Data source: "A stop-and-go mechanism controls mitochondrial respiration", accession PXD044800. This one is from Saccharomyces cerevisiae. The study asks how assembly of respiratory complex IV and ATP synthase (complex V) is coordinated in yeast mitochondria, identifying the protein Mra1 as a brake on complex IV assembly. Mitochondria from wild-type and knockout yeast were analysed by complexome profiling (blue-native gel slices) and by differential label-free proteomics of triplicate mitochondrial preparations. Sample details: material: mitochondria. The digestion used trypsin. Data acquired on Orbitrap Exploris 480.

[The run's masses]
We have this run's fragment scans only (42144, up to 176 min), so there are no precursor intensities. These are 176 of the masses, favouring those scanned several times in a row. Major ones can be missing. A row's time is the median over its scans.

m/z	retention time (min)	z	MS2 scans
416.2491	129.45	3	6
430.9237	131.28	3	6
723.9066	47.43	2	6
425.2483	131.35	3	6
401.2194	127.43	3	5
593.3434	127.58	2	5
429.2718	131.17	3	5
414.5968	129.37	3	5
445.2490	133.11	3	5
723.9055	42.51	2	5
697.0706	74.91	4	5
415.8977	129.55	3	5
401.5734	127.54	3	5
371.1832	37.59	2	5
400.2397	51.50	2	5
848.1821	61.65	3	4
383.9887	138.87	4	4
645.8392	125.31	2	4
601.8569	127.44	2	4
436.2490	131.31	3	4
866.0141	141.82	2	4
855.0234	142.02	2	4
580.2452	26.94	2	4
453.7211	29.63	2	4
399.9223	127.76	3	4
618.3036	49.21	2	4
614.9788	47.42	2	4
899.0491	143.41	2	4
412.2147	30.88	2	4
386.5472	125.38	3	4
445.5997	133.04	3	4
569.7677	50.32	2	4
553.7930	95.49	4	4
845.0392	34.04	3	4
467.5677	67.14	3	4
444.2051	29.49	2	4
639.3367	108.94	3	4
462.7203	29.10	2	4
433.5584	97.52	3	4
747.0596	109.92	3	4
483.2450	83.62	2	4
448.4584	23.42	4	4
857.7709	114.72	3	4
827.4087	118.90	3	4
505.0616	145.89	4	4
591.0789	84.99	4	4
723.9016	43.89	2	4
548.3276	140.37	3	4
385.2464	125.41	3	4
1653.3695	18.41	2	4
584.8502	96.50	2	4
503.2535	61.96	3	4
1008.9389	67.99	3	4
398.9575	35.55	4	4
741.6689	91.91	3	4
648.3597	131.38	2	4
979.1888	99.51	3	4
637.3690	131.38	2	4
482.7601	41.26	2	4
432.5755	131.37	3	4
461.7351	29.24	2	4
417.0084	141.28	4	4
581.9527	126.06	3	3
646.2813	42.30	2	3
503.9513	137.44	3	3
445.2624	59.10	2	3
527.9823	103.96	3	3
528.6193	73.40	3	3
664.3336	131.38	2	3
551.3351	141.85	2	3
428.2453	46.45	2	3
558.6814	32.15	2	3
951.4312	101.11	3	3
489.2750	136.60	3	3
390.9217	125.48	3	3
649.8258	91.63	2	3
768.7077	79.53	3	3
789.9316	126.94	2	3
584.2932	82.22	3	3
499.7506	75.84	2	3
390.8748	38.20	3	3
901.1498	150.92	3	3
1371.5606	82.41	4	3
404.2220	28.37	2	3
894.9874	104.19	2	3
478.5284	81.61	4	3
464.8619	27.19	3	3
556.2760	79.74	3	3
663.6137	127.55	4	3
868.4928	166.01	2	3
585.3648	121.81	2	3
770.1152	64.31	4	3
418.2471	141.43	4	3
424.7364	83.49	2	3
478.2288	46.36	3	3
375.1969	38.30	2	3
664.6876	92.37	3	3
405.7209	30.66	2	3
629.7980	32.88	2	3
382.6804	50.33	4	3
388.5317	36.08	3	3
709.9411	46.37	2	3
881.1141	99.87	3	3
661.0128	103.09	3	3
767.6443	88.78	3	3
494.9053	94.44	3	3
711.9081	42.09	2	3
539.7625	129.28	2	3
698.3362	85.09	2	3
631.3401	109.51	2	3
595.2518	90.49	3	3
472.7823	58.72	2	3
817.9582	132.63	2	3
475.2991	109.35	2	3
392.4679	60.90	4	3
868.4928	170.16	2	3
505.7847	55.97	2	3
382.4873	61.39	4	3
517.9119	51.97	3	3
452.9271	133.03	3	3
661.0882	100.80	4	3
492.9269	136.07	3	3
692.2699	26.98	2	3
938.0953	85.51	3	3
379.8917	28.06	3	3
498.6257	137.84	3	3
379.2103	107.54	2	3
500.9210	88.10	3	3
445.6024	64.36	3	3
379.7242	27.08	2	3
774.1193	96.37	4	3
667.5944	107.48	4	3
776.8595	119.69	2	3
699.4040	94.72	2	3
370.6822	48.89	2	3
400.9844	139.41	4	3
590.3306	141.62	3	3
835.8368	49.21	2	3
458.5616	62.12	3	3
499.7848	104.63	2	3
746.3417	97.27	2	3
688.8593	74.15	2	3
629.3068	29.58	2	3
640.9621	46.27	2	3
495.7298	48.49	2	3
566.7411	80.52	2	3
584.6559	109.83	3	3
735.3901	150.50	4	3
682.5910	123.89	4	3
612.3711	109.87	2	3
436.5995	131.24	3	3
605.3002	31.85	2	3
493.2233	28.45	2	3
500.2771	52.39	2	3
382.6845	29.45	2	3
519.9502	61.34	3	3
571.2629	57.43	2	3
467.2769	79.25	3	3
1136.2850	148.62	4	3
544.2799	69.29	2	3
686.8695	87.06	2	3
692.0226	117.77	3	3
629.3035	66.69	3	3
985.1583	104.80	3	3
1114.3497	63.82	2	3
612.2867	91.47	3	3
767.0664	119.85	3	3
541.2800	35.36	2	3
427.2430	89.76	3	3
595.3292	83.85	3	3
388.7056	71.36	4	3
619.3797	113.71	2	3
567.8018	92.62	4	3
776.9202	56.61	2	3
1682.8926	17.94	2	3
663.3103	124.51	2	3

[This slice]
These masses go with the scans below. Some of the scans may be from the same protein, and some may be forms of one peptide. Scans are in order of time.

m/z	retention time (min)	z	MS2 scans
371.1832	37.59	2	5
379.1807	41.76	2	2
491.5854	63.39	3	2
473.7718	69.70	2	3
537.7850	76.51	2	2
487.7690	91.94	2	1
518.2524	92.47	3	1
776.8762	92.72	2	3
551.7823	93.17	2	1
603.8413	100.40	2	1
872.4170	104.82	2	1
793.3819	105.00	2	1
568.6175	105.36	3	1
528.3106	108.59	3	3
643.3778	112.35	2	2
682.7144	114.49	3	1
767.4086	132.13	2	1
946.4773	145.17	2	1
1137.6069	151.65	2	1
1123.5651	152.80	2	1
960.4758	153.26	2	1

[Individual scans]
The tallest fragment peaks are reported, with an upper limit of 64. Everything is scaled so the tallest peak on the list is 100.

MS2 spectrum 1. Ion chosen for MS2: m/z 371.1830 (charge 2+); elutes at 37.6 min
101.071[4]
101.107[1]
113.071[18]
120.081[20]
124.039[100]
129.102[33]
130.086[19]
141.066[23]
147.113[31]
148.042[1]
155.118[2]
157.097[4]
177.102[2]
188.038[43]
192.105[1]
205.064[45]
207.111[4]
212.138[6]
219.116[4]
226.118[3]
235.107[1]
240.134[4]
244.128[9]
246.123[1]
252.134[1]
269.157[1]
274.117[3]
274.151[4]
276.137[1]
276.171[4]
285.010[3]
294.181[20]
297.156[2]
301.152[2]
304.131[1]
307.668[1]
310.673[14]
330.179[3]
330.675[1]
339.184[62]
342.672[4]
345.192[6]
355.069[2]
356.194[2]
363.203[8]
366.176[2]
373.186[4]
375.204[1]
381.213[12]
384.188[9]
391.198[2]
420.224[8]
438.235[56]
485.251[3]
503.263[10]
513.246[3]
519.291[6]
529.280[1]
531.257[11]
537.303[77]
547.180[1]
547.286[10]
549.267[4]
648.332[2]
Annotated peaks: 147.11 [y1+ +K], 294.18 [y2+ +F], 381.21 [y3+ +S], 438.24 [y4+ +G], 537.30 [y5+ +V], 269.16 [y5++], 342.67 [y6++ +M(+15.99)], 205.06 [b2+ +GM(+15.99)], 304.13 [b3+ +V], 129.10 [y1-H2O+], 130.09 [y1-NH3+], 276.17 [y2-H2O+], 363.20 [y3-H2O+], 420.22 [y4-H2O+], 519.29 [y5-H2O+], 310.67 [y6-CH4SO++], 141.07 [b2-CH4SO+], 240.13 [b3-CH4SO+], 297.16 [b4-CH4SO+], 384.19 [b5-CH4SO+], 531.26 [b6-CH4SO+], 276.14 [a3+], 339.18 [parent-CH4SO++], 157.10 [int(VG)], 207.11 [int(SF-CO)], 226.12 [int(VGS-H2O)], 235.11 [int(SF)], 244.13 [int(VGS)], 391.20 [int(VGSF)], 101.11 [K immonium], 120.08 [F immonium]
Candidate: GM(+15.99)VGSFK
Reliability: 99%
Source protein: Mitochondrial phosphate carrier protein (MIR1, P23641)

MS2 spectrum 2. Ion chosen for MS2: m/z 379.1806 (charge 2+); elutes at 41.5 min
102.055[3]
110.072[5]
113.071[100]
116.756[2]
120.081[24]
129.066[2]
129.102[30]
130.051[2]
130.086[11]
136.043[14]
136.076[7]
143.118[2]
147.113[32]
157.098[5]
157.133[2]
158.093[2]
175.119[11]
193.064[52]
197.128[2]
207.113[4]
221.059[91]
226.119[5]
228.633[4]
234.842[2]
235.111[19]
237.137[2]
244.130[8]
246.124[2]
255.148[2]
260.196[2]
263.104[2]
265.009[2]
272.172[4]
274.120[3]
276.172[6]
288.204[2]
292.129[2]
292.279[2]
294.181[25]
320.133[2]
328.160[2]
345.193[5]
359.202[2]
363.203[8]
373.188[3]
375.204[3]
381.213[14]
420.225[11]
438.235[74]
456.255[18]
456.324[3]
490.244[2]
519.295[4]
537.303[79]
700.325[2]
Relative to scan 1, the neutral mass is about 16.00 Da heavier. Shared peaks include scan 1's y1+, y2+, y3+, y4+ and y5+. Moved by the same mass: scan 1's b2+ to 221.06.
Annotated peaks: 147.11 [y1+ +K], 294.18 [y2+ +F], 381.21 [y3+ +S], 438.24 [y4+ +G], 537.30 [y5+ +V], 221.06 [b2+ +GM(+31.99)], 129.10 [y1-H2O+], 130.09 [y1-NH3+], 276.17 [y2-H2O+], 363.20 [y3-H2O+], 420.23 [y4-H2O+], 519.30 [y5-H2O+], 193.06 [a2+], 292.13 [a3+], 157.10 [int(VG)], 226.12 [int(VGS-H2O)], 235.11 [int(M(+31.99)V-CO)], 244.13 [int(VGS)], 263.10 [int(M(+31.99)V)], 120.08 [F immonium]
Candidate: GM(+31.99)VGSFK
Reliability: 90%
Source protein: Mitochondrial phosphate carrier protein (MIR1, P23641)

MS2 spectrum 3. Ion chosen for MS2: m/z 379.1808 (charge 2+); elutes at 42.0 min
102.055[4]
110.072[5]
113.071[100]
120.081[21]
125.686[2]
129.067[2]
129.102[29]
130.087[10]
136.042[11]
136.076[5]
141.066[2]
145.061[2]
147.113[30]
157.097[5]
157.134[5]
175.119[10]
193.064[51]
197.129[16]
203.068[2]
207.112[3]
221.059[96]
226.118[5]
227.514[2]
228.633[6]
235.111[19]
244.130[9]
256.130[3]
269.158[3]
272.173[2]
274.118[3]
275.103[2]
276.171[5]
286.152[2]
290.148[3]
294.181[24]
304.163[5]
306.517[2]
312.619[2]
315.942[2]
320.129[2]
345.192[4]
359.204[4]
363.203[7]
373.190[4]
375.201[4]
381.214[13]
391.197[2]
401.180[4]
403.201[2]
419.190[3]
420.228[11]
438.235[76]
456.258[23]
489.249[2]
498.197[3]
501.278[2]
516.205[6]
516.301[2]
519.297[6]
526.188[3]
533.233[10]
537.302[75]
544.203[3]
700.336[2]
Same precursor as scan 2. Shared peaks include scan 2's b2+, y1+, y2+, y3+, y4+ and y5+.
Annotated peaks: 147.11 [y1+ +K], 294.18 [y2+ +F], 381.21 [y3+ +S], 438.24 [y4+ +G], 537.30 [y5+ +V], 269.16 [y5++], 700.34 [y6+ +M(+31.99)], 221.06 [b2+ +GM(+31.99)], 320.13 [b3+ +V], 129.10 [y1-H2O+], 130.09 [y1-NH3+], 276.17 [y2-H2O+], 363.20 [y3-H2O+], 420.23 [y4-H2O+], 519.30 [y5-H2O+], 193.06 [a2+], 145.06 [int(GS)], 157.10 [int(VG)], 226.12 [int(VGS-H2O)], 244.13 [int(VGS)], 391.20 [int(VGSF)], 120.08 [F immonium]
Candidate: GM(+31.99)VGSFK
Reliability: 90%
Source protein: Mitochondrial phosphate carrier protein (MIR1, P23641)

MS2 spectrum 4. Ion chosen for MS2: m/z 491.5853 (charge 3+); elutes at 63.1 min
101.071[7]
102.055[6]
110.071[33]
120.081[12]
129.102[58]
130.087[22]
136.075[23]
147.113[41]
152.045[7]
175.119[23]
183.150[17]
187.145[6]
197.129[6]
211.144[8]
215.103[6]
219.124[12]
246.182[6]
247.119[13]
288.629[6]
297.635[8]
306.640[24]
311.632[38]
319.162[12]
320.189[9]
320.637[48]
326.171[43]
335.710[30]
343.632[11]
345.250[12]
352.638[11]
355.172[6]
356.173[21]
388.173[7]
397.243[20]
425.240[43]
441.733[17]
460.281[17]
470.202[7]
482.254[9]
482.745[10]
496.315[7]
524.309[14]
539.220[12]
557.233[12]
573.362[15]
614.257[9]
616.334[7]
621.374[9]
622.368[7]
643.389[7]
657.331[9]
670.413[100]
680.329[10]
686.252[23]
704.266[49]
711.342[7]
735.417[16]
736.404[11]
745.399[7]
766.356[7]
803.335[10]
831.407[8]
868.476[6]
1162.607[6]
Annotated peaks: 147.11 [y1+ +K], 246.18 [y2+ +V], 345.25 [y3+ +V], 460.28 [y4+ +D], 573.36 [y5+ +I], 670.41 [y6+ +P], 335.71 [y6++], 470.20 [b5+], 557.23 [b6+ +S], 704.27 [b7+ +M(+15.99)], 352.64 [b7++], 803.34 [b8+ +V], 129.10 [y1-H2O+], 130.09 [y1-NH3+], 539.22 [b6-H2O+], 686.25 [b7-H2O+], 343.63 [b7-H2O++], 326.17 [int(PID)], 425.24 [int(VPID)], 524.31 [int(PIDVV)], 110.07 [H immonium]
Candidate: GSTHSSM(+15.99)VPIDVVK
Reliability: 99%
Source protein: Mitochondrial phosphate carrier protein (MIR1, P23641)

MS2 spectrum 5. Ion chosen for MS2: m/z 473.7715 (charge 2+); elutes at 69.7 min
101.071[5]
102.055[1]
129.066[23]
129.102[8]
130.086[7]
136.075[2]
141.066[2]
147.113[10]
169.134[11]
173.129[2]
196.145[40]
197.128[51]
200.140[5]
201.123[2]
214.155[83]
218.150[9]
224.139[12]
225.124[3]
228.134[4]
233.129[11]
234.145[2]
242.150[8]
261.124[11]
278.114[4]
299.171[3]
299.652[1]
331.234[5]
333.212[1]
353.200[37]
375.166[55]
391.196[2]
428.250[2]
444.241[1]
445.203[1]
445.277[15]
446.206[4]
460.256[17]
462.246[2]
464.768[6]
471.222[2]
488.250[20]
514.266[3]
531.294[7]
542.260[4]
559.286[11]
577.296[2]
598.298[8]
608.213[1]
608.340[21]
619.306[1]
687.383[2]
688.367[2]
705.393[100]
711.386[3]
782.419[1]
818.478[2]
Annotated peaks: 147.11 [y1+ +K], 218.15 [y2+ +A], 331.23 [y3+ +I], 445.28 [y4+ +N], 608.34 [y5+ +Y], 705.39 [y6+ +P], 353.20 [y6++], 818.48 [y7+ +I], 242.15 [b2+ +QI], 129.10 [y1-H2O+], 130.09 [y1-NH3+], 200.14 [y2-H2O+], 201.12 [y2-NH3+], 428.25 [y4-NH3+], 688.37 [y6-NH3+], 224.14 [b2-H2O+], 225.12 [b2-NH3+], 598.30 [b5-H2O+], 711.39 [b6-H2O+], 782.42 [b7-H2O+], 101.07 [a1+], 214.16 [a2+], 464.77 [parent-H2O++], 228.13 [int(NI)], 233.13 [int(PY-CO)], 261.12 [int(PY)], 278.11 [int(YN)], 299.17 [int(NIA)], 375.17 [int(PYN)], 391.20 [int(YNI)], 488.25 [int(IPYN)], 559.29 [int(PYNIA)], 136.08 [Y immonium]
Candidate: QIPYNIAK
Reliability: 99%
Source protein: Mitochondrial phosphate carrier protein (MIR1, P23641)

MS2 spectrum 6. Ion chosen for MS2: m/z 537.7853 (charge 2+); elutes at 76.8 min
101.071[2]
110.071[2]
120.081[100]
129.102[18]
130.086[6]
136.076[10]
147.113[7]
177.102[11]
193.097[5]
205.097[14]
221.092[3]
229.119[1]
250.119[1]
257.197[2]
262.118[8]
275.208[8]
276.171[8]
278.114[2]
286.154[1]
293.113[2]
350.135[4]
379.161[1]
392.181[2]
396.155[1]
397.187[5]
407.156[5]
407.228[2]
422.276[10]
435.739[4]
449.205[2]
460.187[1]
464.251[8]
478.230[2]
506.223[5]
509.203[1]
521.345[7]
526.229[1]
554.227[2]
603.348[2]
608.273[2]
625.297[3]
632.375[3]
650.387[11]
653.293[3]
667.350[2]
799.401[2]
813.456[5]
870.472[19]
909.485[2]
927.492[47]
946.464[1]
Annotated peaks: 147.11 [y1+ +K], 275.21 [y2+ +K], 422.28 [y3+ +F], 521.35 [y4+ +V], 650.39 [y5+ +E], 813.46 [y6+ +Y], 407.23 [y6++], 870.47 [y7+ +G], 435.74 [y7++], 927.49 [y8+ +G], 464.25 [y8++], 205.10 [b2+ +FG], 262.12 [b3+ +G], 554.23 [b5+ +YE], 653.29 [b6+ +V], 129.10 [y1-H2O+], 130.09 [y1-NH3+], 257.20 [y2-H2O+], 632.38 [y5-H2O+], 909.49 [y8-H2O+], 177.10 [a2+], 526.23 [a5+], 625.30 [a6+], 193.10 [int(GY-CO)], 221.09 [int(GY)], 229.12 [int(EV)], 276.17 [int(FK)], 278.11 [int(GGY)], 293.11 [int(YE)], 350.14 [int(GYE)], 392.18 [int(YEV)], 407.16 [int(GGYE)], 449.21 [int(GYEV)], 120.08 [F immonium], 136.08 [Y immonium]
Candidate: FGGYEVFKK
Reliability: 99%
Source protein: Mitochondrial phosphate carrier protein (MIR1, P23641)

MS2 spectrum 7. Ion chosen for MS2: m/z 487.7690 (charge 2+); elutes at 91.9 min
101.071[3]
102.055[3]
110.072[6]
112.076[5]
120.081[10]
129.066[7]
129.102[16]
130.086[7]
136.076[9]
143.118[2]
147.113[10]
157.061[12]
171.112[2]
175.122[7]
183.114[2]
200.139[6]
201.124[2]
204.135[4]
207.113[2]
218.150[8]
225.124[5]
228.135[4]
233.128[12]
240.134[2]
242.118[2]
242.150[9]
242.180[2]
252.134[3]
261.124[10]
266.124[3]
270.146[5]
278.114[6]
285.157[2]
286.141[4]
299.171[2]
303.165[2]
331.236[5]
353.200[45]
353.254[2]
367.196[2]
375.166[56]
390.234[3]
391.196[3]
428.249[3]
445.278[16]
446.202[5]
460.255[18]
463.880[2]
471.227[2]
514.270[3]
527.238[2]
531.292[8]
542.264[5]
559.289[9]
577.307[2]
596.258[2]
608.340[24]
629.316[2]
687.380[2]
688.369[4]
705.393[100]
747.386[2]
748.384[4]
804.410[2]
Compared with scan 5, this peptide measures about 28.00 Da heavier. Shared peaks include that scan's y1+, y2+, y3+, y4+, y5+, y6+ and y6++. Moved by the same mass: that scan's b2+ to 270.15.
Annotated peaks: 147.11 [y1+ +K], 218.15 [y2+ +A], 331.24 [y3+ +I], 445.28 [y4+ +N], 608.34 [y5+ +Y], 705.39 [y6+ +P], 353.20 [y6++], 157.06 [b1+ +(+27.99)-Q], 270.15 [b2+ +I], 367.20 [b3+ +P], 129.10 [y1-H2O+], 130.09 [y1-NH3+], 200.14 [y2-H2O+], 201.12 [y2-NH3+], 428.25 [y4-NH3+], 688.37 [y6-NH3+], 252.13 [b2-H2O+], 129.07 [a1+], 242.15 [a2+], 228.14 [int(NI)], 233.13 [int(PY-CO)], 261.12 [int(PY)], 278.11 [int(YN)], 299.17 [int(NIA)], 375.17 [int(PYN)], 391.20 [int(YNI)], 559.29 [int(PYNIA)], 101.07 [Q immonium], 136.08 [Y immonium]
Candidate: (+27.99)-QIPYNIAK
Reliability: 90%
Source protein: Mitochondrial phosphate carrier protein (MIR1, P23641)

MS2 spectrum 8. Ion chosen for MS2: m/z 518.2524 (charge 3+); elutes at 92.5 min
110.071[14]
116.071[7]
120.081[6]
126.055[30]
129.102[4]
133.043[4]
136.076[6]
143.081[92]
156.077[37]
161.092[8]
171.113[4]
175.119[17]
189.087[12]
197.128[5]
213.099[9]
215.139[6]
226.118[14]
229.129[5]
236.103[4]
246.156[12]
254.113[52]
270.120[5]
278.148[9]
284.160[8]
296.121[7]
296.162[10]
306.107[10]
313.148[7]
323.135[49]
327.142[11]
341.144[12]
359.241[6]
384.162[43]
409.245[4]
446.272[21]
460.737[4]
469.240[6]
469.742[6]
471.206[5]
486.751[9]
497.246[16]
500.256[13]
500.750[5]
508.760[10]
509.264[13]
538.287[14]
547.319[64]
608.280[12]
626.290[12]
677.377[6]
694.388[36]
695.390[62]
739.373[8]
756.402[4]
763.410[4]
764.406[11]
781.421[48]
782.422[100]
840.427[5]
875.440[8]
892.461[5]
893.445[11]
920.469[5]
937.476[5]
Annotated peaks: 156.08 [y1+ +H], 213.10 [y2+ +G], 270.12 [y3+ +G], 327.14 [y4+ +G], 384.16 [y5+ +G], 497.25 [y6+ +I], 626.29 [y7+ +E], 739.37 [y8+ +I], 840.43 [y9+ +T], 937.48 [y10+ +P], 469.24 [y10++], 189.09 [b2+ +ST], 608.28 [y7-H2O+], 508.76 [y11-H2O++], 284.16 [b3-H2O+], 161.09 [a2+], 278.15 [int(PPT-H2O)], 296.16 [int(PPT)], 409.25 [int(PPTI)], 538.29 [int(PPTIE)], 110.07 [H immonium], 133.04 [C(cam) immonium], 469.74 [y10++ isotope]
Candidate: STLGC(+57.02)PPTIEIGGGGH
Reliability: 99%
Source protein: Mitochondrial phosphate carrier protein (MIR1, P23641)

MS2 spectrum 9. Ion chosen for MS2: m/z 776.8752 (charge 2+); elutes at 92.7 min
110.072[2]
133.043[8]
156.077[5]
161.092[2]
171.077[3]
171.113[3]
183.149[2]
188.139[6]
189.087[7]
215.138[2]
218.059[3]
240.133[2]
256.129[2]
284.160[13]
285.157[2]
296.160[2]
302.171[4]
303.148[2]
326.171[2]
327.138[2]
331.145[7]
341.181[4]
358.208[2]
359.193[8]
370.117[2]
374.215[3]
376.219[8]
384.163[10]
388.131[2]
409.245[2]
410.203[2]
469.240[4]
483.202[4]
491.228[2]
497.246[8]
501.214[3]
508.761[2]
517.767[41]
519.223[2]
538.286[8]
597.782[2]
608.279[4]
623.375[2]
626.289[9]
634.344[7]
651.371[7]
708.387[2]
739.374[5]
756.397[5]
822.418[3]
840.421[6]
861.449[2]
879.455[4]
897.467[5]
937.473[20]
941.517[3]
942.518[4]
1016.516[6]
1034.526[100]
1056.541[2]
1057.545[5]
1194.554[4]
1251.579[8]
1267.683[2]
Same neutral mass as scan 8, at another charge and at about the same time. The peaks in common include that scan's y4+, y5+, y6+, y7+, y8+, y9+, y10+ and y10++.
Annotated peaks: 156.08 [y1+ +H], 327.14 [y4+ +GGG], 384.16 [y5+ +G], 497.25 [y6+ +I], 626.29 [y7+ +E], 739.37 [y8+ +I], 840.42 [y9+ +T], 937.47 [y10+ +P], 469.24 [y10++], 1034.53 [y11+ +P], 517.77 [y11++], 1194.55 [y12+ +C(+57.02)], 597.78 [y12++], 1251.58 [y13+ +G], 189.09 [b2+ +ST], 302.17 [b3+ +L], 359.19 [b4+ +G], 519.22 [b5+ +C(+57.02)], 608.28 [y7-H2O+], 822.42 [y9-H2O+], 1016.52 [y11-H2O+], 508.76 [y11-H2O++], 171.08 [b2-H2O+], 284.16 [b3-H2O+], 341.18 [b4-H2O+], 501.21 [b5-H2O+], 161.09 [a2+], 491.23 [a5+], 171.11 [int(LG)], 215.14 [int(TL)], 218.06 [int(GC(+57.02))], 285.16 [int(IGGG)], 296.16 [int(PPT)], 331.15 [int(LGC(+57.02))], 409.25 [int(PPTI)], 538.29 [int(PPTIE)], 651.37 [int(PPTIEI)], 110.07 [H immonium], 133.04 [C(cam) immonium]
Candidate: STLGC(+57.02)PPTIEIGGGGH
Reliability: 99%
Source protein: Mitochondrial phosphate carrier protein (MIR1, P23641)

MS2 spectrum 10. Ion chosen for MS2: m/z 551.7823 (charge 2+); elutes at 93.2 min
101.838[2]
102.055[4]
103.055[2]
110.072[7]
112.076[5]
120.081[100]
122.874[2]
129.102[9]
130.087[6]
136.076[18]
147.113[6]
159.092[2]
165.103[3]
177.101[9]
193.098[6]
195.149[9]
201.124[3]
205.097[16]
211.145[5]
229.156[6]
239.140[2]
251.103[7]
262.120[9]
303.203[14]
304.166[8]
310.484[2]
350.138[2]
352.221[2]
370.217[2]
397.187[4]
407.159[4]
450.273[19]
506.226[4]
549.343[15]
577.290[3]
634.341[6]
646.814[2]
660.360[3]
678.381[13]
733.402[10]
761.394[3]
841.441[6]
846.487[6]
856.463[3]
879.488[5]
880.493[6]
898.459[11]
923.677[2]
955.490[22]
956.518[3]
Compared with scan 6, the neutral mass is about 27.99 Da heavier. Shared peaks include that scan's b2+, b3+ and y1+. Moved by the same mass: scan 6's y2+ to 303.20, y3+ to 450.27, y4+ to 549.34, y5+ to 678.38, y6+ to 841.44.
Annotated peaks: 147.11 [y1+ +K], 303.20 [y2+ +K(+27.99)], 450.27 [y3+ +F], 549.34 [y4+ +V], 678.38 [y5+ +E], 841.44 [y6+ +Y], 898.46 [y7+ +G], 955.49 [y8+ +G], 205.10 [b2+ +FG], 262.12 [b3+ +G], 129.10 [y1-H2O+], 130.09 [y1-NH3+], 660.36 [y5-H2O+], 177.10 [a2+], 304.17 [int(FK(+27.99))], 350.14 [int(GYE)], 407.16 [int(GGYE)], 102.06 [E immonium], 120.08 [F immonium], 136.08 [Y immonium]
Candidate: FGGYEVFK(+27.99)K
Reliability: 90%
Source protein: Mitochondrial phosphate carrier protein (MIR1, P23641)

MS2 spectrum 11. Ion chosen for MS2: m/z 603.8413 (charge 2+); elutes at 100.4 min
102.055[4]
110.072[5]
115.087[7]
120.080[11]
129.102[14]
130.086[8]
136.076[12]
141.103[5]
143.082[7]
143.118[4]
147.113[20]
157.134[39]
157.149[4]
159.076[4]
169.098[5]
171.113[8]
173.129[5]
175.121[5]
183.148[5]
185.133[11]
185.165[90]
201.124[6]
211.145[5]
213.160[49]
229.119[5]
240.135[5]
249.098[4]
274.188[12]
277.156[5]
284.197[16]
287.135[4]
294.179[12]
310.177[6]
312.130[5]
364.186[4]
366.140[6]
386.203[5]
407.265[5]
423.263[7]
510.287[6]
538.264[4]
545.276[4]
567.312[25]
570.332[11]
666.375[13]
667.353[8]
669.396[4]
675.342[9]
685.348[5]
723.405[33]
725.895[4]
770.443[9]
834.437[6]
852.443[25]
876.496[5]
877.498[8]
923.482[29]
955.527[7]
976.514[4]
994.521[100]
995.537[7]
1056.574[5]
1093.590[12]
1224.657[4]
Annotated peaks: 147.11 [y1+ +K], 294.18 [y2+ +F], 407.27 [y3+ +L], 923.48 [y9+], 994.52 [y10+ +A], 1093.59 [y11+ +V], 213.16 [b2+ +IV], 284.20 [b3+ +A], 129.10 [y1-H2O+], 130.09 [y1-NH3+], 277.16 [y2-NH3+], 976.51 [y10-H2O+], 185.17 [a2+], 143.12 [int(VA-CO)], 159.08 [int(AS)], 171.11 [int(VA)], 173.13 [int(SL-CO)], 201.12 [int(SL)], 102.06 [E immonium], 120.08 [F immonium]
Candidate: IVASEGVGSLFK
Reliability: 99%
Source protein: ADP,ATP carrier protein 3 (AAC3, P18238)

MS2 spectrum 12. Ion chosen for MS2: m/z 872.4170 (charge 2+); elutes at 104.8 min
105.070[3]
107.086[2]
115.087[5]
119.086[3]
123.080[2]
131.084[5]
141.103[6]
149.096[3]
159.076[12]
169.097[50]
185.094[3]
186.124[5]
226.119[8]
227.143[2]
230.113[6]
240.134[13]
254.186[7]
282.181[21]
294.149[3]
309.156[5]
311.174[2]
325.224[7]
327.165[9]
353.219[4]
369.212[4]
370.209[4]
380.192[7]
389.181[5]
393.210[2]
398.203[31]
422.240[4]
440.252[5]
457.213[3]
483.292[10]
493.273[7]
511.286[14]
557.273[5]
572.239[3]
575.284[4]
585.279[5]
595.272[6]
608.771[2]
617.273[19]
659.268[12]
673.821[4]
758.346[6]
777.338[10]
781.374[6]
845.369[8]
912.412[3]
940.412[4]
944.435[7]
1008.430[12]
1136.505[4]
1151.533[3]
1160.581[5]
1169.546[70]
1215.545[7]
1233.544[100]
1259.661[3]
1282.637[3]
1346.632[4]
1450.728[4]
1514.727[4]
Annotated peaks: 294.15 [y2+ +M(+15.99)K], 457.21 [y3+ +Y], 572.24 [y4+ +D], 659.27 [y5+ +S], 758.35 [y6+ +V], 845.37 [y7+ +S], 1008.43 [y8+ +Y], 1136.51 [y9+ +Q], 1233.54 [y10+ +P], 617.27 [y10++], 1346.63 [y11+ +I], 673.82 [y11++], 1514.73 [y13+ +PA], 159.08 [b2+ +SA], 230.11 [b3+ +A], 327.17 [b4+ +P], 398.20 [b5+ +A], 511.29 [b6+ +I], 393.21 [y3-CH4SO+], 595.27 [y5-CH4SO+], 781.37 [y7-CH4SO+], 944.44 [y8-CH4SO+], 1169.55 [y10-CH4SO+], 1215.55 [y10-H2O+], 585.28 [y10-CH4SO++], 608.77 [y10-NH3++], 1282.64 [y11-CH4SO+], 1450.73 [y13-CH4SO+], 309.16 [b4-H2O+], 380.19 [b5-H2O+], 493.27 [b6-H2O+], 131.08 [a2+], 370.21 [a5+], 483.29 [a6+], 141.10 [int(AP-CO)], 169.10 [int(AP)], 226.12 [int(PQ)], 240.13 [int(AAP)], 282.18 [int(PAI)], 353.22 [int(APAI)], 389.18 [int(PQY)], 575.28 [int(PQYSV)]
Candidate: SAAPAIPQYSVSDYM(+15.99)K
Reliability: 99%
Source protein: Mitochondrial phosphate carrier protein (MIR1, P23641)

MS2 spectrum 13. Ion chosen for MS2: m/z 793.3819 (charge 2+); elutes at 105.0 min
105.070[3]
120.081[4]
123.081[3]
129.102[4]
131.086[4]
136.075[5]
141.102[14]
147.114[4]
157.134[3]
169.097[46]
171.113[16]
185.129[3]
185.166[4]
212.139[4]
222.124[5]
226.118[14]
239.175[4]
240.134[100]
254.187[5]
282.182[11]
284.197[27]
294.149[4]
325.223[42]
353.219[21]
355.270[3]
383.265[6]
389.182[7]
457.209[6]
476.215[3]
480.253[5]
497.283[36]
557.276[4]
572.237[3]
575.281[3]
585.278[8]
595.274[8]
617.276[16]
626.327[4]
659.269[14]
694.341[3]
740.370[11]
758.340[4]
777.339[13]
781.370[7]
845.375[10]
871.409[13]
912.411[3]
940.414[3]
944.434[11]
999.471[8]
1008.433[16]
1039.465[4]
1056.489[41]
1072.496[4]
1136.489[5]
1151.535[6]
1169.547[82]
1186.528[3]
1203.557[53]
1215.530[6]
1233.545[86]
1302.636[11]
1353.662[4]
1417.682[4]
Relative to scan 12, the neutral mass is about 158.07 Da lighter. The peaks in common include that scan's y4+, y5+, y6+, y7+, y8+, y9+, y10+ and y10++. Moved by the same mass: scan 12's b4+ to 169.10 (b2+ here), b5+ to 240.13 (b3+ here), b6+ to 353.22 (b4+ here).
Annotated peaks: 147.11 [y1+ +K], 294.15 [y2+ +M(+15.99)], 457.21 [y3+ +Y], 572.24 [y4+ +D], 659.27 [y5+ +S], 758.34 [y6+ +V], 845.38 [y7+ +S], 1008.43 [y8+ +Y], 1136.49 [y9+ +Q], 1233.55 [y10+ +P], 617.28 [y10++], 1417.68 [y12+ +AI], 169.10 [b2+ +AP], 240.13 [b3+ +A], 353.22 [b4+ +I], 129.10 [y1-H2O+], 595.27 [y5-CH4SO+], 694.34 [y6-CH4SO+], 781.37 [y7-CH4SO+], 944.43 [y8-CH4SO+], 1072.50 [y9-CH4SO+], 1169.55 [y10-CH4SO+], 1215.53 [y10-H2O+], 585.28 [y10-CH4SO++], 1353.66 [y12-CH4SO+], 222.12 [b3-H2O+], 141.10 [a2+], 212.14 [a3+], 325.22 [a4+], 157.13 [int(AI-CO)], 185.13 [int(AI)], 226.12 [int(PQ)], 282.18 [int(PAI)], 389.18 [int(PQY)], 476.22 [int(PQYS)], 575.28 [int(PQYSV)], 136.08 [Y immonium]
Candidate: APAIPQYSVSDYM(+15.99)K
Reliability: 99%
Source protein: Mitochondrial phosphate carrier protein (MIR1, P23641)

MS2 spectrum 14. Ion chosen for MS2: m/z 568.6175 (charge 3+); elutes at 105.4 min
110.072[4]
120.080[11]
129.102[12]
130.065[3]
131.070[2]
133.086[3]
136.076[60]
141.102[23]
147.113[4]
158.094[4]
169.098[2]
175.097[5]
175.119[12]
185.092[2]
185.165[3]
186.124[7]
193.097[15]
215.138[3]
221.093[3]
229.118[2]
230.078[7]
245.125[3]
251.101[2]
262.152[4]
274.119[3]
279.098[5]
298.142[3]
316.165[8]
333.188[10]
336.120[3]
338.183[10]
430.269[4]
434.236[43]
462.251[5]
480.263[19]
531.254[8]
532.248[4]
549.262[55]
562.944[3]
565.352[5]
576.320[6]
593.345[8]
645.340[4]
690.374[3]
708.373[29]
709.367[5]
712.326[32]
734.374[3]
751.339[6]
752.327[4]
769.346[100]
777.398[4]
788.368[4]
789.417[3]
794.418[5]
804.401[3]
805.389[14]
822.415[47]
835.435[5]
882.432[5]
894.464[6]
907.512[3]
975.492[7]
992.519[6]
Annotated peaks: 175.12 [y1+ +R], 262.15 [y2+ +S], 434.24 [y4+ +TA], 549.26 [y5+ +D], 712.33 [y6+ +Y], 769.35 [y7+ +G], 882.43 [y8+ +L], 333.19 [b2+ +K(+57.02)F], 480.26 [b3+ +F], 593.35 [b4+ +I], 708.37 [b5+ +D], 822.42 [b6+ +N], 992.52 [b8+ +LG], 158.09 [y1-NH3+], 245.13 [y2-NH3+], 531.25 [y5-H2O+], 751.34 [y7-H2O+], 752.33 [y7-NH3+], 316.17 [b2-NH3+], 462.25 [b3-H2O+], 576.32 [b4-NH3+], 804.40 [b6-H2O+], 805.39 [b6-NH3+], 975.49 [b8-NH3+], 565.35 [a4+], 794.42 [a6+], 562.94 [parent-NH3+++], 193.10 [int(GY-CO)], 221.09 [int(GY)], 229.12 [int(ID)], 230.08 [int(DN)], 251.10 [int(YD-CO)], 279.10 [int(YD)], 336.12 [int(GYD)], 120.08 [F immonium], 136.08 [Y immonium]
Candidate: K(+57.02)FFIDNLGYDTASR
Reliability: 45%
Close rivals: (+57.02)-KFFIDNLGYDTASR (confidence 30%)
Localization is not certain.
Source protein: Mitochondrial phosphate carrier protein (MIR1, P23641), if the peptide is right

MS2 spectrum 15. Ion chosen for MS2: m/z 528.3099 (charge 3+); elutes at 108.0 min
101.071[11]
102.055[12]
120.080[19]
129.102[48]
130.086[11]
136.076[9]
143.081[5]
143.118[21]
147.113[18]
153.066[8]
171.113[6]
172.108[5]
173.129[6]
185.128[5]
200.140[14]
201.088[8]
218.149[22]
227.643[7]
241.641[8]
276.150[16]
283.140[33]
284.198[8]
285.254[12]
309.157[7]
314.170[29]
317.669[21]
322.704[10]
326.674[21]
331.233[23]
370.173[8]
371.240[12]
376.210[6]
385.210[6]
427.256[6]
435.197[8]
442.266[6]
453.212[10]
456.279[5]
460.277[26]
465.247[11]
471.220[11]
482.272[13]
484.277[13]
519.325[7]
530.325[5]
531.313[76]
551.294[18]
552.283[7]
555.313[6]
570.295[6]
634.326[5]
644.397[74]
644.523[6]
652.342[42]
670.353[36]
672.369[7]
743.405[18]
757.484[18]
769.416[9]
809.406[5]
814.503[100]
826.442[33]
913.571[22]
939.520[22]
Annotated peaks: 147.11 [y1+ +K], 218.15 [y2+ +A], 331.23 [y3+ +L], 460.28 [y4+ +Q(+0.98)], 531.31 [y5+ +A], 644.40 [y6+ +L], 322.70 [y6++], 757.48 [y7+ +L], 814.50 [y8+ +G], 913.57 [y9+ +V], 200.14 [b2+ +KA], 482.27 [b5+ +PGQ], 241.64 [b5++], 670.35 [b7+ +ST], 769.42 [b8+ +V], 385.21 [b8++], 826.44 [b9+ +G], 939.52 [b10+ +L], 129.10 [y1-H2O+], 130.09 [y1-NH3+], 442.27 [y4-H2O+], 465.25 [b5-NH3+], 551.29 [b6-H2O+], 552.28 [b6-NH3+], 276.15 [b6-H2O++], 652.34 [b7-H2O+], 326.67 [b7-H2O++], 376.21 [b8-H2O++], 809.41 [b9-NH3+], 143.12 [int(GL-CO)], 171.11 [int(GL)], 185.13 [int(LA)], 201.09 [int(AQ(+0.98))], 283.14 [int(PGQ)], 284.20 [int(GLL)], 314.17 [int(LAQ(+0.98))], 370.17 [int(PGQS)], 427.26 [int(LLAQ(+0.98))], 471.22 [int(PGQST)], 101.07 [Q immonium]
Candidate: KAPGQSTVGLLAQ(+0.98)LAK
Reliability: 99%
Source protein: Mitochondrial phosphate carrier protein (MIR1, P23641)

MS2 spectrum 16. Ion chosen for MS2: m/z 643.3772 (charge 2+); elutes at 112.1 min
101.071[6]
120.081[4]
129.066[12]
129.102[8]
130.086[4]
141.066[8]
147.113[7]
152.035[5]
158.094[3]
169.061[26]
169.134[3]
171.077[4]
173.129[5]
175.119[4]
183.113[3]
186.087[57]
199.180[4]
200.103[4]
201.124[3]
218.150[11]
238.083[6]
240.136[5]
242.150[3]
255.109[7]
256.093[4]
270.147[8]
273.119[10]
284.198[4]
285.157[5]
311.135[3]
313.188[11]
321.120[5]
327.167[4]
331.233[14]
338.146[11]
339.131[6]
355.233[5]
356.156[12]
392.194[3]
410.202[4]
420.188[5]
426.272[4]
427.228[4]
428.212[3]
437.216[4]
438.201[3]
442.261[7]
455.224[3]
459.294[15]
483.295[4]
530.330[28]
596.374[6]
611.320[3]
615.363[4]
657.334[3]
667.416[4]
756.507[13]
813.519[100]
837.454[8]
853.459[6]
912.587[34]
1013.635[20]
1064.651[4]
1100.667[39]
Compared with scan 15, this peptide measures about 297.17 Da lighter. Recurring here: that scan's y1+, y2+ and y3+.
Annotated peaks: 147.11 [y1+ +K], 218.15 [y2+ +A], 331.23 [y3+ +L], 459.29 [y4+ +Q], 530.33 [y5+ +A], 813.52 [y8+ +GLL], 912.59 [y9+ +V], 1013.64 [y10+ +T], 1100.67 [y11+ +S], 186.09 [b2+ +GQ], 273.12 [b3+ +S], 129.10 [y1-H2O+], 130.09 [y1-NH3+], 201.12 [y2-NH3+], 169.06 [b2-NH3+], 255.11 [b3-H2O+], 256.09 [b3-NH3+], 356.16 [b4-H2O+], 455.22 [b5-H2O+], 158.09 [a2+], 200.10 [int(AQ)], 242.15 [int(QL)], 284.20 [int(GLL)], 313.19 [int(LAQ)], 355.23 [int(GLLA)], 426.27 [int(LLAQ)], 101.07 [Q immonium]
Candidate: GQSTVGLLAQLAK
Reliability: 99%
Source protein: Mitochondrial phosphate carrier protein (MIR1, P23641)

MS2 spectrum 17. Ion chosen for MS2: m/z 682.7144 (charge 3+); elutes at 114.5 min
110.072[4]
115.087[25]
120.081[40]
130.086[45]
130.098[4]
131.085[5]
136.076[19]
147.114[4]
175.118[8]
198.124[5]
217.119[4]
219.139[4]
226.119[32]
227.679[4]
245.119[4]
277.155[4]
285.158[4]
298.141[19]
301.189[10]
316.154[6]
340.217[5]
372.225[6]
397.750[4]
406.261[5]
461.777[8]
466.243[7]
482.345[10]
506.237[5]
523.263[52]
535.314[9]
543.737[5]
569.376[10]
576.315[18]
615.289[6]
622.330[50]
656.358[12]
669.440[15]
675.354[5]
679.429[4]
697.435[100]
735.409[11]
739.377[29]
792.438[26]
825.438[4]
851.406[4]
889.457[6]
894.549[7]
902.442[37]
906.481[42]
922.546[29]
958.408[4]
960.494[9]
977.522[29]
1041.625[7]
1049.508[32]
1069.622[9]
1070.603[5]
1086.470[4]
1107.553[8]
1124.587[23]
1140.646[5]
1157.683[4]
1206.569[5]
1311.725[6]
Annotated peaks: 175.12 [y1+ +R], 466.24 [y4+ +GFS], 523.26 [y5+ +G], 622.33 [y6+ +V], 735.41 [y7+ +L], 792.44 [y8+ +G], 906.48 [y9+ +N], 977.52 [y10+ +A], 1124.59 [y11+ +F], 675.35 [y13++ +PQ], 739.38 [y14++ +Q], 482.35 [b4+], 569.38 [b5+ +S], 697.44 [b6+ +Q], 397.75 [b7++ +P], 922.55 [b8+ +Q], 461.78 [b8++], 1069.62 [b9+ +F], 535.31 [b9++], 1140.65 [b10+ +A], 1311.73 [b12+ +NG], 656.36 [b12++], 506.24 [y5-NH3+], 889.46 [y9-NH3+], 960.49 [y10-NH3+], 1107.55 [y11-NH3+], 679.43 [b6-H2O+], 340.22 [b6-H2O++], 669.44 [a6+], 894.55 [a8+], 1041.63 [a9+], 198.12 [int(QP-CO)], 226.12 [int(QP)], 285.16 [int(NGL)], 615.29 [int(PQFANG)], 120.08 [F immonium]
Candidate: IRLVSQPQFANGLVGGFSR
Reliability: 99%
Source protein: Mitochondrial phosphate carrier protein (MIR1, P23641)

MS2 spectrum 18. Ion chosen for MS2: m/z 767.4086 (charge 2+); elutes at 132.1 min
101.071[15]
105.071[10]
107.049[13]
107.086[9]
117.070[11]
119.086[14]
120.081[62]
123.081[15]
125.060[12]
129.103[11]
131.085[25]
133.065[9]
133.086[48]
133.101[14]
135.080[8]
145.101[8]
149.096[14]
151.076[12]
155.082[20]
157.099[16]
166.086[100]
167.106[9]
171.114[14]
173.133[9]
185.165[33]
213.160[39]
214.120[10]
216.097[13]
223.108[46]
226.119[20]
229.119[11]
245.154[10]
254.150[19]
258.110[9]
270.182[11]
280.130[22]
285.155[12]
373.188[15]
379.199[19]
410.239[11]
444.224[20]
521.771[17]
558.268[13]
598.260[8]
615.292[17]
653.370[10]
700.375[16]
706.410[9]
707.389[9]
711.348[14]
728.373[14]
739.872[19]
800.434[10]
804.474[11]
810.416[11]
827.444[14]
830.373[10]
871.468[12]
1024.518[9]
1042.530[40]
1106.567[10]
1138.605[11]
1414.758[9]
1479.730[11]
Annotated peaks: 166.09 [y1+ +F], 223.11 [y2+ +G], 280.13 [y3+ +G], 379.20 [y4+ +V], 1106.57 [y11+], 213.16 [b2+ +LV], 653.37 [b6+], 800.43 [b7+ +F], 871.47 [b8+ +A], 1042.53 [b10+ +NG], 410.24 [b4-H2O+], 1024.52 [b10-H2O+], 1138.61 [b11-NH3+], 185.17 [a2+], 214.12 [int(VGG)], 270.18 [int(GLV)], 285.16 [int(NGL)], 373.19 [int(PQF)], 444.22 [int(PQFA)], 558.27 [int(PQFAN)], 615.29 [int(PQFANG)], 101.07 [Q immonium], 120.08 [F immonium]
Candidate: LVSQPQFANGLVGGF
Reliability: 99%
Source protein: Mitochondrial phosphate carrier protein (MIR1, P23641)

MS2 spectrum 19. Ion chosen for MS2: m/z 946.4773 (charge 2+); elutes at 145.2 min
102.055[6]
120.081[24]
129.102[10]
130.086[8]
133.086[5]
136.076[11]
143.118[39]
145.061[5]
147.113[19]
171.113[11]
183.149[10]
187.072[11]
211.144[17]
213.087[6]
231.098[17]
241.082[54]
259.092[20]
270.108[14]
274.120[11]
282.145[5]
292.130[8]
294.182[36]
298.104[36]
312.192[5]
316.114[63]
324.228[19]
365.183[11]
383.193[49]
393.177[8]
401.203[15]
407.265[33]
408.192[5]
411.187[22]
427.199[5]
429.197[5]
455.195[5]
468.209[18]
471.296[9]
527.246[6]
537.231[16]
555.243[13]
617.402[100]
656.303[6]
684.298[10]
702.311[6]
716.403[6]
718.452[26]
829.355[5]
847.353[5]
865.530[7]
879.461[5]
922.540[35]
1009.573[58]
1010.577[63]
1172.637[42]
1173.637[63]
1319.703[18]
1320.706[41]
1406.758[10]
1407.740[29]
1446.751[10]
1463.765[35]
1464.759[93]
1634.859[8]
Annotated peaks: 147.11 [y1+ +K], 294.18 [y2+ +F], 407.27 [y3+ +L], 617.40 [y5+ +PI], 718.45 [y6+ +T], 922.54 [y8+ +GF], 1009.57 [y9+ +S], 1172.64 [y10+ +Y], 1319.70 [y11+ +F], 1463.77 [y13+ +GS], 259.09 [b2+ +EE], 316.11 [b3+ +G], 429.20 [b4+ +I], 129.10 [y1-H2O+], 130.09 [y1-NH3+], 241.08 [b2-H2O+], 298.10 [b3-H2O+], 411.19 [b4-H2O+], 468.21 [b5-H2O+], 555.24 [b6-H2O+], 702.31 [b7-H2O+], 102.06 [a1+], 231.10 [a2+], 401.20 [a4+], 143.12 [int(GI-CO)], 145.06 [int(GS)], 171.11 [int(GI)], 183.15 [int(PI-CO)], 187.07 [int(EG)], 211.14 [int(PI)], 274.12 [int(GSF-H2O)], 292.13 [int(GSF)], 312.19 [int(TPI)], 324.23 [int(PIL)], 393.18 [int(SGFT)], 455.20 [int(GSFY)], 471.30 [int(PILF)], 120.08 [F immonium], 136.08 [Y immonium], 1010.58 [y9+ isotope]
Candidate: EEGIGSFYSGFTPILFK
Reliability: 99%
Source protein: Mitochondrial phosphate carrier protein (MIR1, P23641)

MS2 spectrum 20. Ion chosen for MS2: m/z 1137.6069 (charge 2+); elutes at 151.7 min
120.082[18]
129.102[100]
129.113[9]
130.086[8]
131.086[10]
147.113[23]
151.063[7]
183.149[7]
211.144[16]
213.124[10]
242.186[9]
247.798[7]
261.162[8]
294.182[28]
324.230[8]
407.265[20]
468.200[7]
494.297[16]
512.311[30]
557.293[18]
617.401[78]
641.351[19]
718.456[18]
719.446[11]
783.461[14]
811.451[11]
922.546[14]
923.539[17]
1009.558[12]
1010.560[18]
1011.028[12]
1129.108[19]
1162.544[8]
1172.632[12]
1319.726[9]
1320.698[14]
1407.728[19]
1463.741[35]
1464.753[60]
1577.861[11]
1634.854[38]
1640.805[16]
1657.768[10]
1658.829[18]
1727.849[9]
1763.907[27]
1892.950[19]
Compared with scan 19, this peptide measures about 382.26 Da heavier. The peaks in common include scan 19's y3+, y5+, y6+, y8+, y9+, y10+, y11+ and y13+. Shifted by that mass: scan 19's b2+ to 641.35 (b5+ here), b4+ to 811.45 (b7+ here).
Annotated peaks: 147.11 [y1+ +K], 294.18 [y2+ +F], 407.27 [y3+ +L], 617.40 [y5+ +PI], 718.46 [y6+ +T], 922.55 [y8+ +GF], 1009.56 [y9+ +S], 1172.63 [y10+ +Y], 1319.73 [y11+ +F], 1463.74 [y13+ +GS], 512.31 [b4+], 641.35 [b5+ +E], 811.45 [b7+ +GI], 129.10 [y1-H2O+], 130.09 [y1-NH3+], 494.30 [b4-H2O+], 1640.81 [b15-NH3+], 783.46 [a7+], 1129.11 [parent-NH3++], 183.15 [int(PI-CO)], 211.14 [int(PI)], 242.19 [int(LK)], 261.16 [int(LF)], 324.23 [int(PIL)], 120.08 [F immonium], 1464.75 [y13+ isotope]
Candidate: (+27.99)-ILKEEGIGSFYSGFTPILFK
Reliability: 75%
Source protein: Mitochondrial phosphate carrier protein (MIR1, P23641), if the peptide is right

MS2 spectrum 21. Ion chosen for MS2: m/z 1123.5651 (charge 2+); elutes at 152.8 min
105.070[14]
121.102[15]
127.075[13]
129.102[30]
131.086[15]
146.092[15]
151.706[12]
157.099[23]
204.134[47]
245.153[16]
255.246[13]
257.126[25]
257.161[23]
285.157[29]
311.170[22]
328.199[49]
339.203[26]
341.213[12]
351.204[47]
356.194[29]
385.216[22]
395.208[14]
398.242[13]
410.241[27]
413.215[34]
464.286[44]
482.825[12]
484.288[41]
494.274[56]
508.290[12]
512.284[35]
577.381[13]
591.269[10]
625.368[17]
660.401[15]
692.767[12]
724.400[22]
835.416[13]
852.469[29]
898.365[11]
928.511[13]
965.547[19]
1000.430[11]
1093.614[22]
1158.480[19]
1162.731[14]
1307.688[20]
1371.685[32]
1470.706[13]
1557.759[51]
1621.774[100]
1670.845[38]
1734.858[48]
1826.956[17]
Annotated peaks: 204.13 [y2+ +GK], 351.20 [y3+ +F], 464.29 [y4+ +L], 577.38 [y5+ +I], 724.40 [y6+ +M(+15.99)], 852.47 [y7+ +Q], 965.55 [y8+ +L], 1093.61 [y9+ +Q], 1371.69 [y11+ +YD], 129.10 [y1-H2O+], 257.13 [int(AGAG)], 285.16 [int(GAGV)]
Candidate: SVAGAGVISMYDQLQM(+15.99)ILFGK isolated at M+2
Reliability: 80%
Close rivals: SVAGAGVISMYDQ(+0.98)LQM(+15.99)ILFGK isolated at M+1 (confidence 10%)
Deamidation and a 13C precursor both add about 1 Da.
Source protein: ADP,ATP carrier protein 3 (AAC3, P18238)

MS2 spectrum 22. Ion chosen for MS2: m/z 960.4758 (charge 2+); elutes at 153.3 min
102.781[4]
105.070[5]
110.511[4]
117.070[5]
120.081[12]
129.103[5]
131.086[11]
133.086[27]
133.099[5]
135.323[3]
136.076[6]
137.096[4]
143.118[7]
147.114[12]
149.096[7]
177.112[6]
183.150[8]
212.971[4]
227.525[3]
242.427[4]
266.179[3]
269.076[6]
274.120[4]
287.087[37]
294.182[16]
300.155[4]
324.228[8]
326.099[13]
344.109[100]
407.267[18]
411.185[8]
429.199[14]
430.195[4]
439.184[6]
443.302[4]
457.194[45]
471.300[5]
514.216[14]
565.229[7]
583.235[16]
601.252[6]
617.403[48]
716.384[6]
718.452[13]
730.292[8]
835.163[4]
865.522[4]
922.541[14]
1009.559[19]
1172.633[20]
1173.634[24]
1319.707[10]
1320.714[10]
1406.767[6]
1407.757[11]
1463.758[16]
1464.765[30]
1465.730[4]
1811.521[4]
Against scan 19, this peptide measures about 28.00 Da heavier. Shared peaks include that scan's y2+, y3+, y5+, y6+, y8+, y10+, y11+ and y13+. Shifted by that mass: scan 19's b2+ to 287.09, b3+ to 344.11, b4+ to 457.19.
Annotated peaks: 147.11 [y1+ +K], 294.18 [y2+ +F], 407.27 [y3+ +L], 617.40 [y5+ +PI], 718.45 [y6+ +T], 865.52 [y7+ +F], 922.54 [y8+ +G], 1172.63 [y10+ +YS], 1319.71 [y11+ +F], 1463.76 [y13+ +GS], 287.09 [b2+ +(+27.99)-EE], 344.11 [b3+ +G], 457.19 [b4+ +I], 514.22 [b5+ +G], 601.25 [b6+ +S], 129.10 [y1-H2O+], 269.08 [b2-H2O+], 326.10 [b3-H2O+], 439.18 [b4-H2O+], 583.24 [b6-H2O+], 429.20 [a4+], 300.16 [int(EGI)], 324.23 [int(PIL)], 471.30 [int(PILF)], 120.08 [F immonium], 136.08 [Y immonium], 1173.63 [y10+ isotope], 1320.71 [y11+ isotope]
Candidate: (+27.99)-EEGIGSFYSGFTPILFK
Reliability: 90%
Source protein: Mitochondrial phosphate carrier protein (MIR1, P23641)

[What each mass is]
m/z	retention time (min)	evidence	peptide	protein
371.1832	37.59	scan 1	GM(+15.99)VGSFK	MIR1
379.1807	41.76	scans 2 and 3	GM(+31.99)VGSFK	MIR1
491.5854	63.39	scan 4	GSTHSSM(+15.99)VPIDVVK	MIR1
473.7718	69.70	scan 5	QIPYNIAK	MIR1
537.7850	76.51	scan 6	FGGYEVFKK	MIR1
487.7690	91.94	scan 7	(+27.99)-QIPYNIAK	MIR1
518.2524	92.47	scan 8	STLGC(+57.02)PPTIEIGGGGH	MIR1
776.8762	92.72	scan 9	STLGC(+57.02)PPTIEIGGGGH	MIR1
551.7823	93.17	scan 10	FGGYEVFK(+27.99)K	MIR1
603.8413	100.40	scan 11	IVASEGVGSLFK	AAC3
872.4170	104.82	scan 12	SAAPAIPQYSVSDYM(+15.99)K	MIR1
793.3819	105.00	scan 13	APAIPQYSVSDYM(+15.99)K	MIR1
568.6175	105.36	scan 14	K(+57.02)FFIDNLGYDTASR (only a guess)	MIR1, if the peptide is right
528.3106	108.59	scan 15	KAPGQSTVGLLAQ(+0.98)LAK	MIR1
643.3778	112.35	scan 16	GQSTVGLLAQLAK	MIR1
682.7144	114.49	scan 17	IRLVSQPQFANGLVGGFSR	MIR1
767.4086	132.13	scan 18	LVSQPQFANGLVGGF	MIR1
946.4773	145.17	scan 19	EEGIGSFYSGFTPILFK	MIR1
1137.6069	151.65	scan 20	(+27.99)-ILKEEGIGSFYSGFTPILFK (uncertain)	MIR1, if the peptide is right
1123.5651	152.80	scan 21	SVAGAGVISMYDQLQM(+15.99)ILFGK isolated at M+2 (uncertain)	AAC3
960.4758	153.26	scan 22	(+27.99)-EEGIGSFYSGFTPILFK	MIR1

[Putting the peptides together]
- Scans 1, 2, 3, 4, 5, 6, 7, 8, 9, 10, 12, 13, 15, 16, 17, 18, 19 and 22: 12 peptides of Mitochondrial phosphate carrier protein (MIR1, P23641). These scans cover residues 4-19, 29-42, 55-61, 91-99, 141-159, 163-187, 247-262 and 296-311 of its 311 residues. Scans 14 and 20 may belong here too.
- Scans 11 and 21: 2 peptides of ADP,ATP carrier protein 3 (AAC3, P18238). These scans cover residues 264-275 and 284-304 of its 307 residues.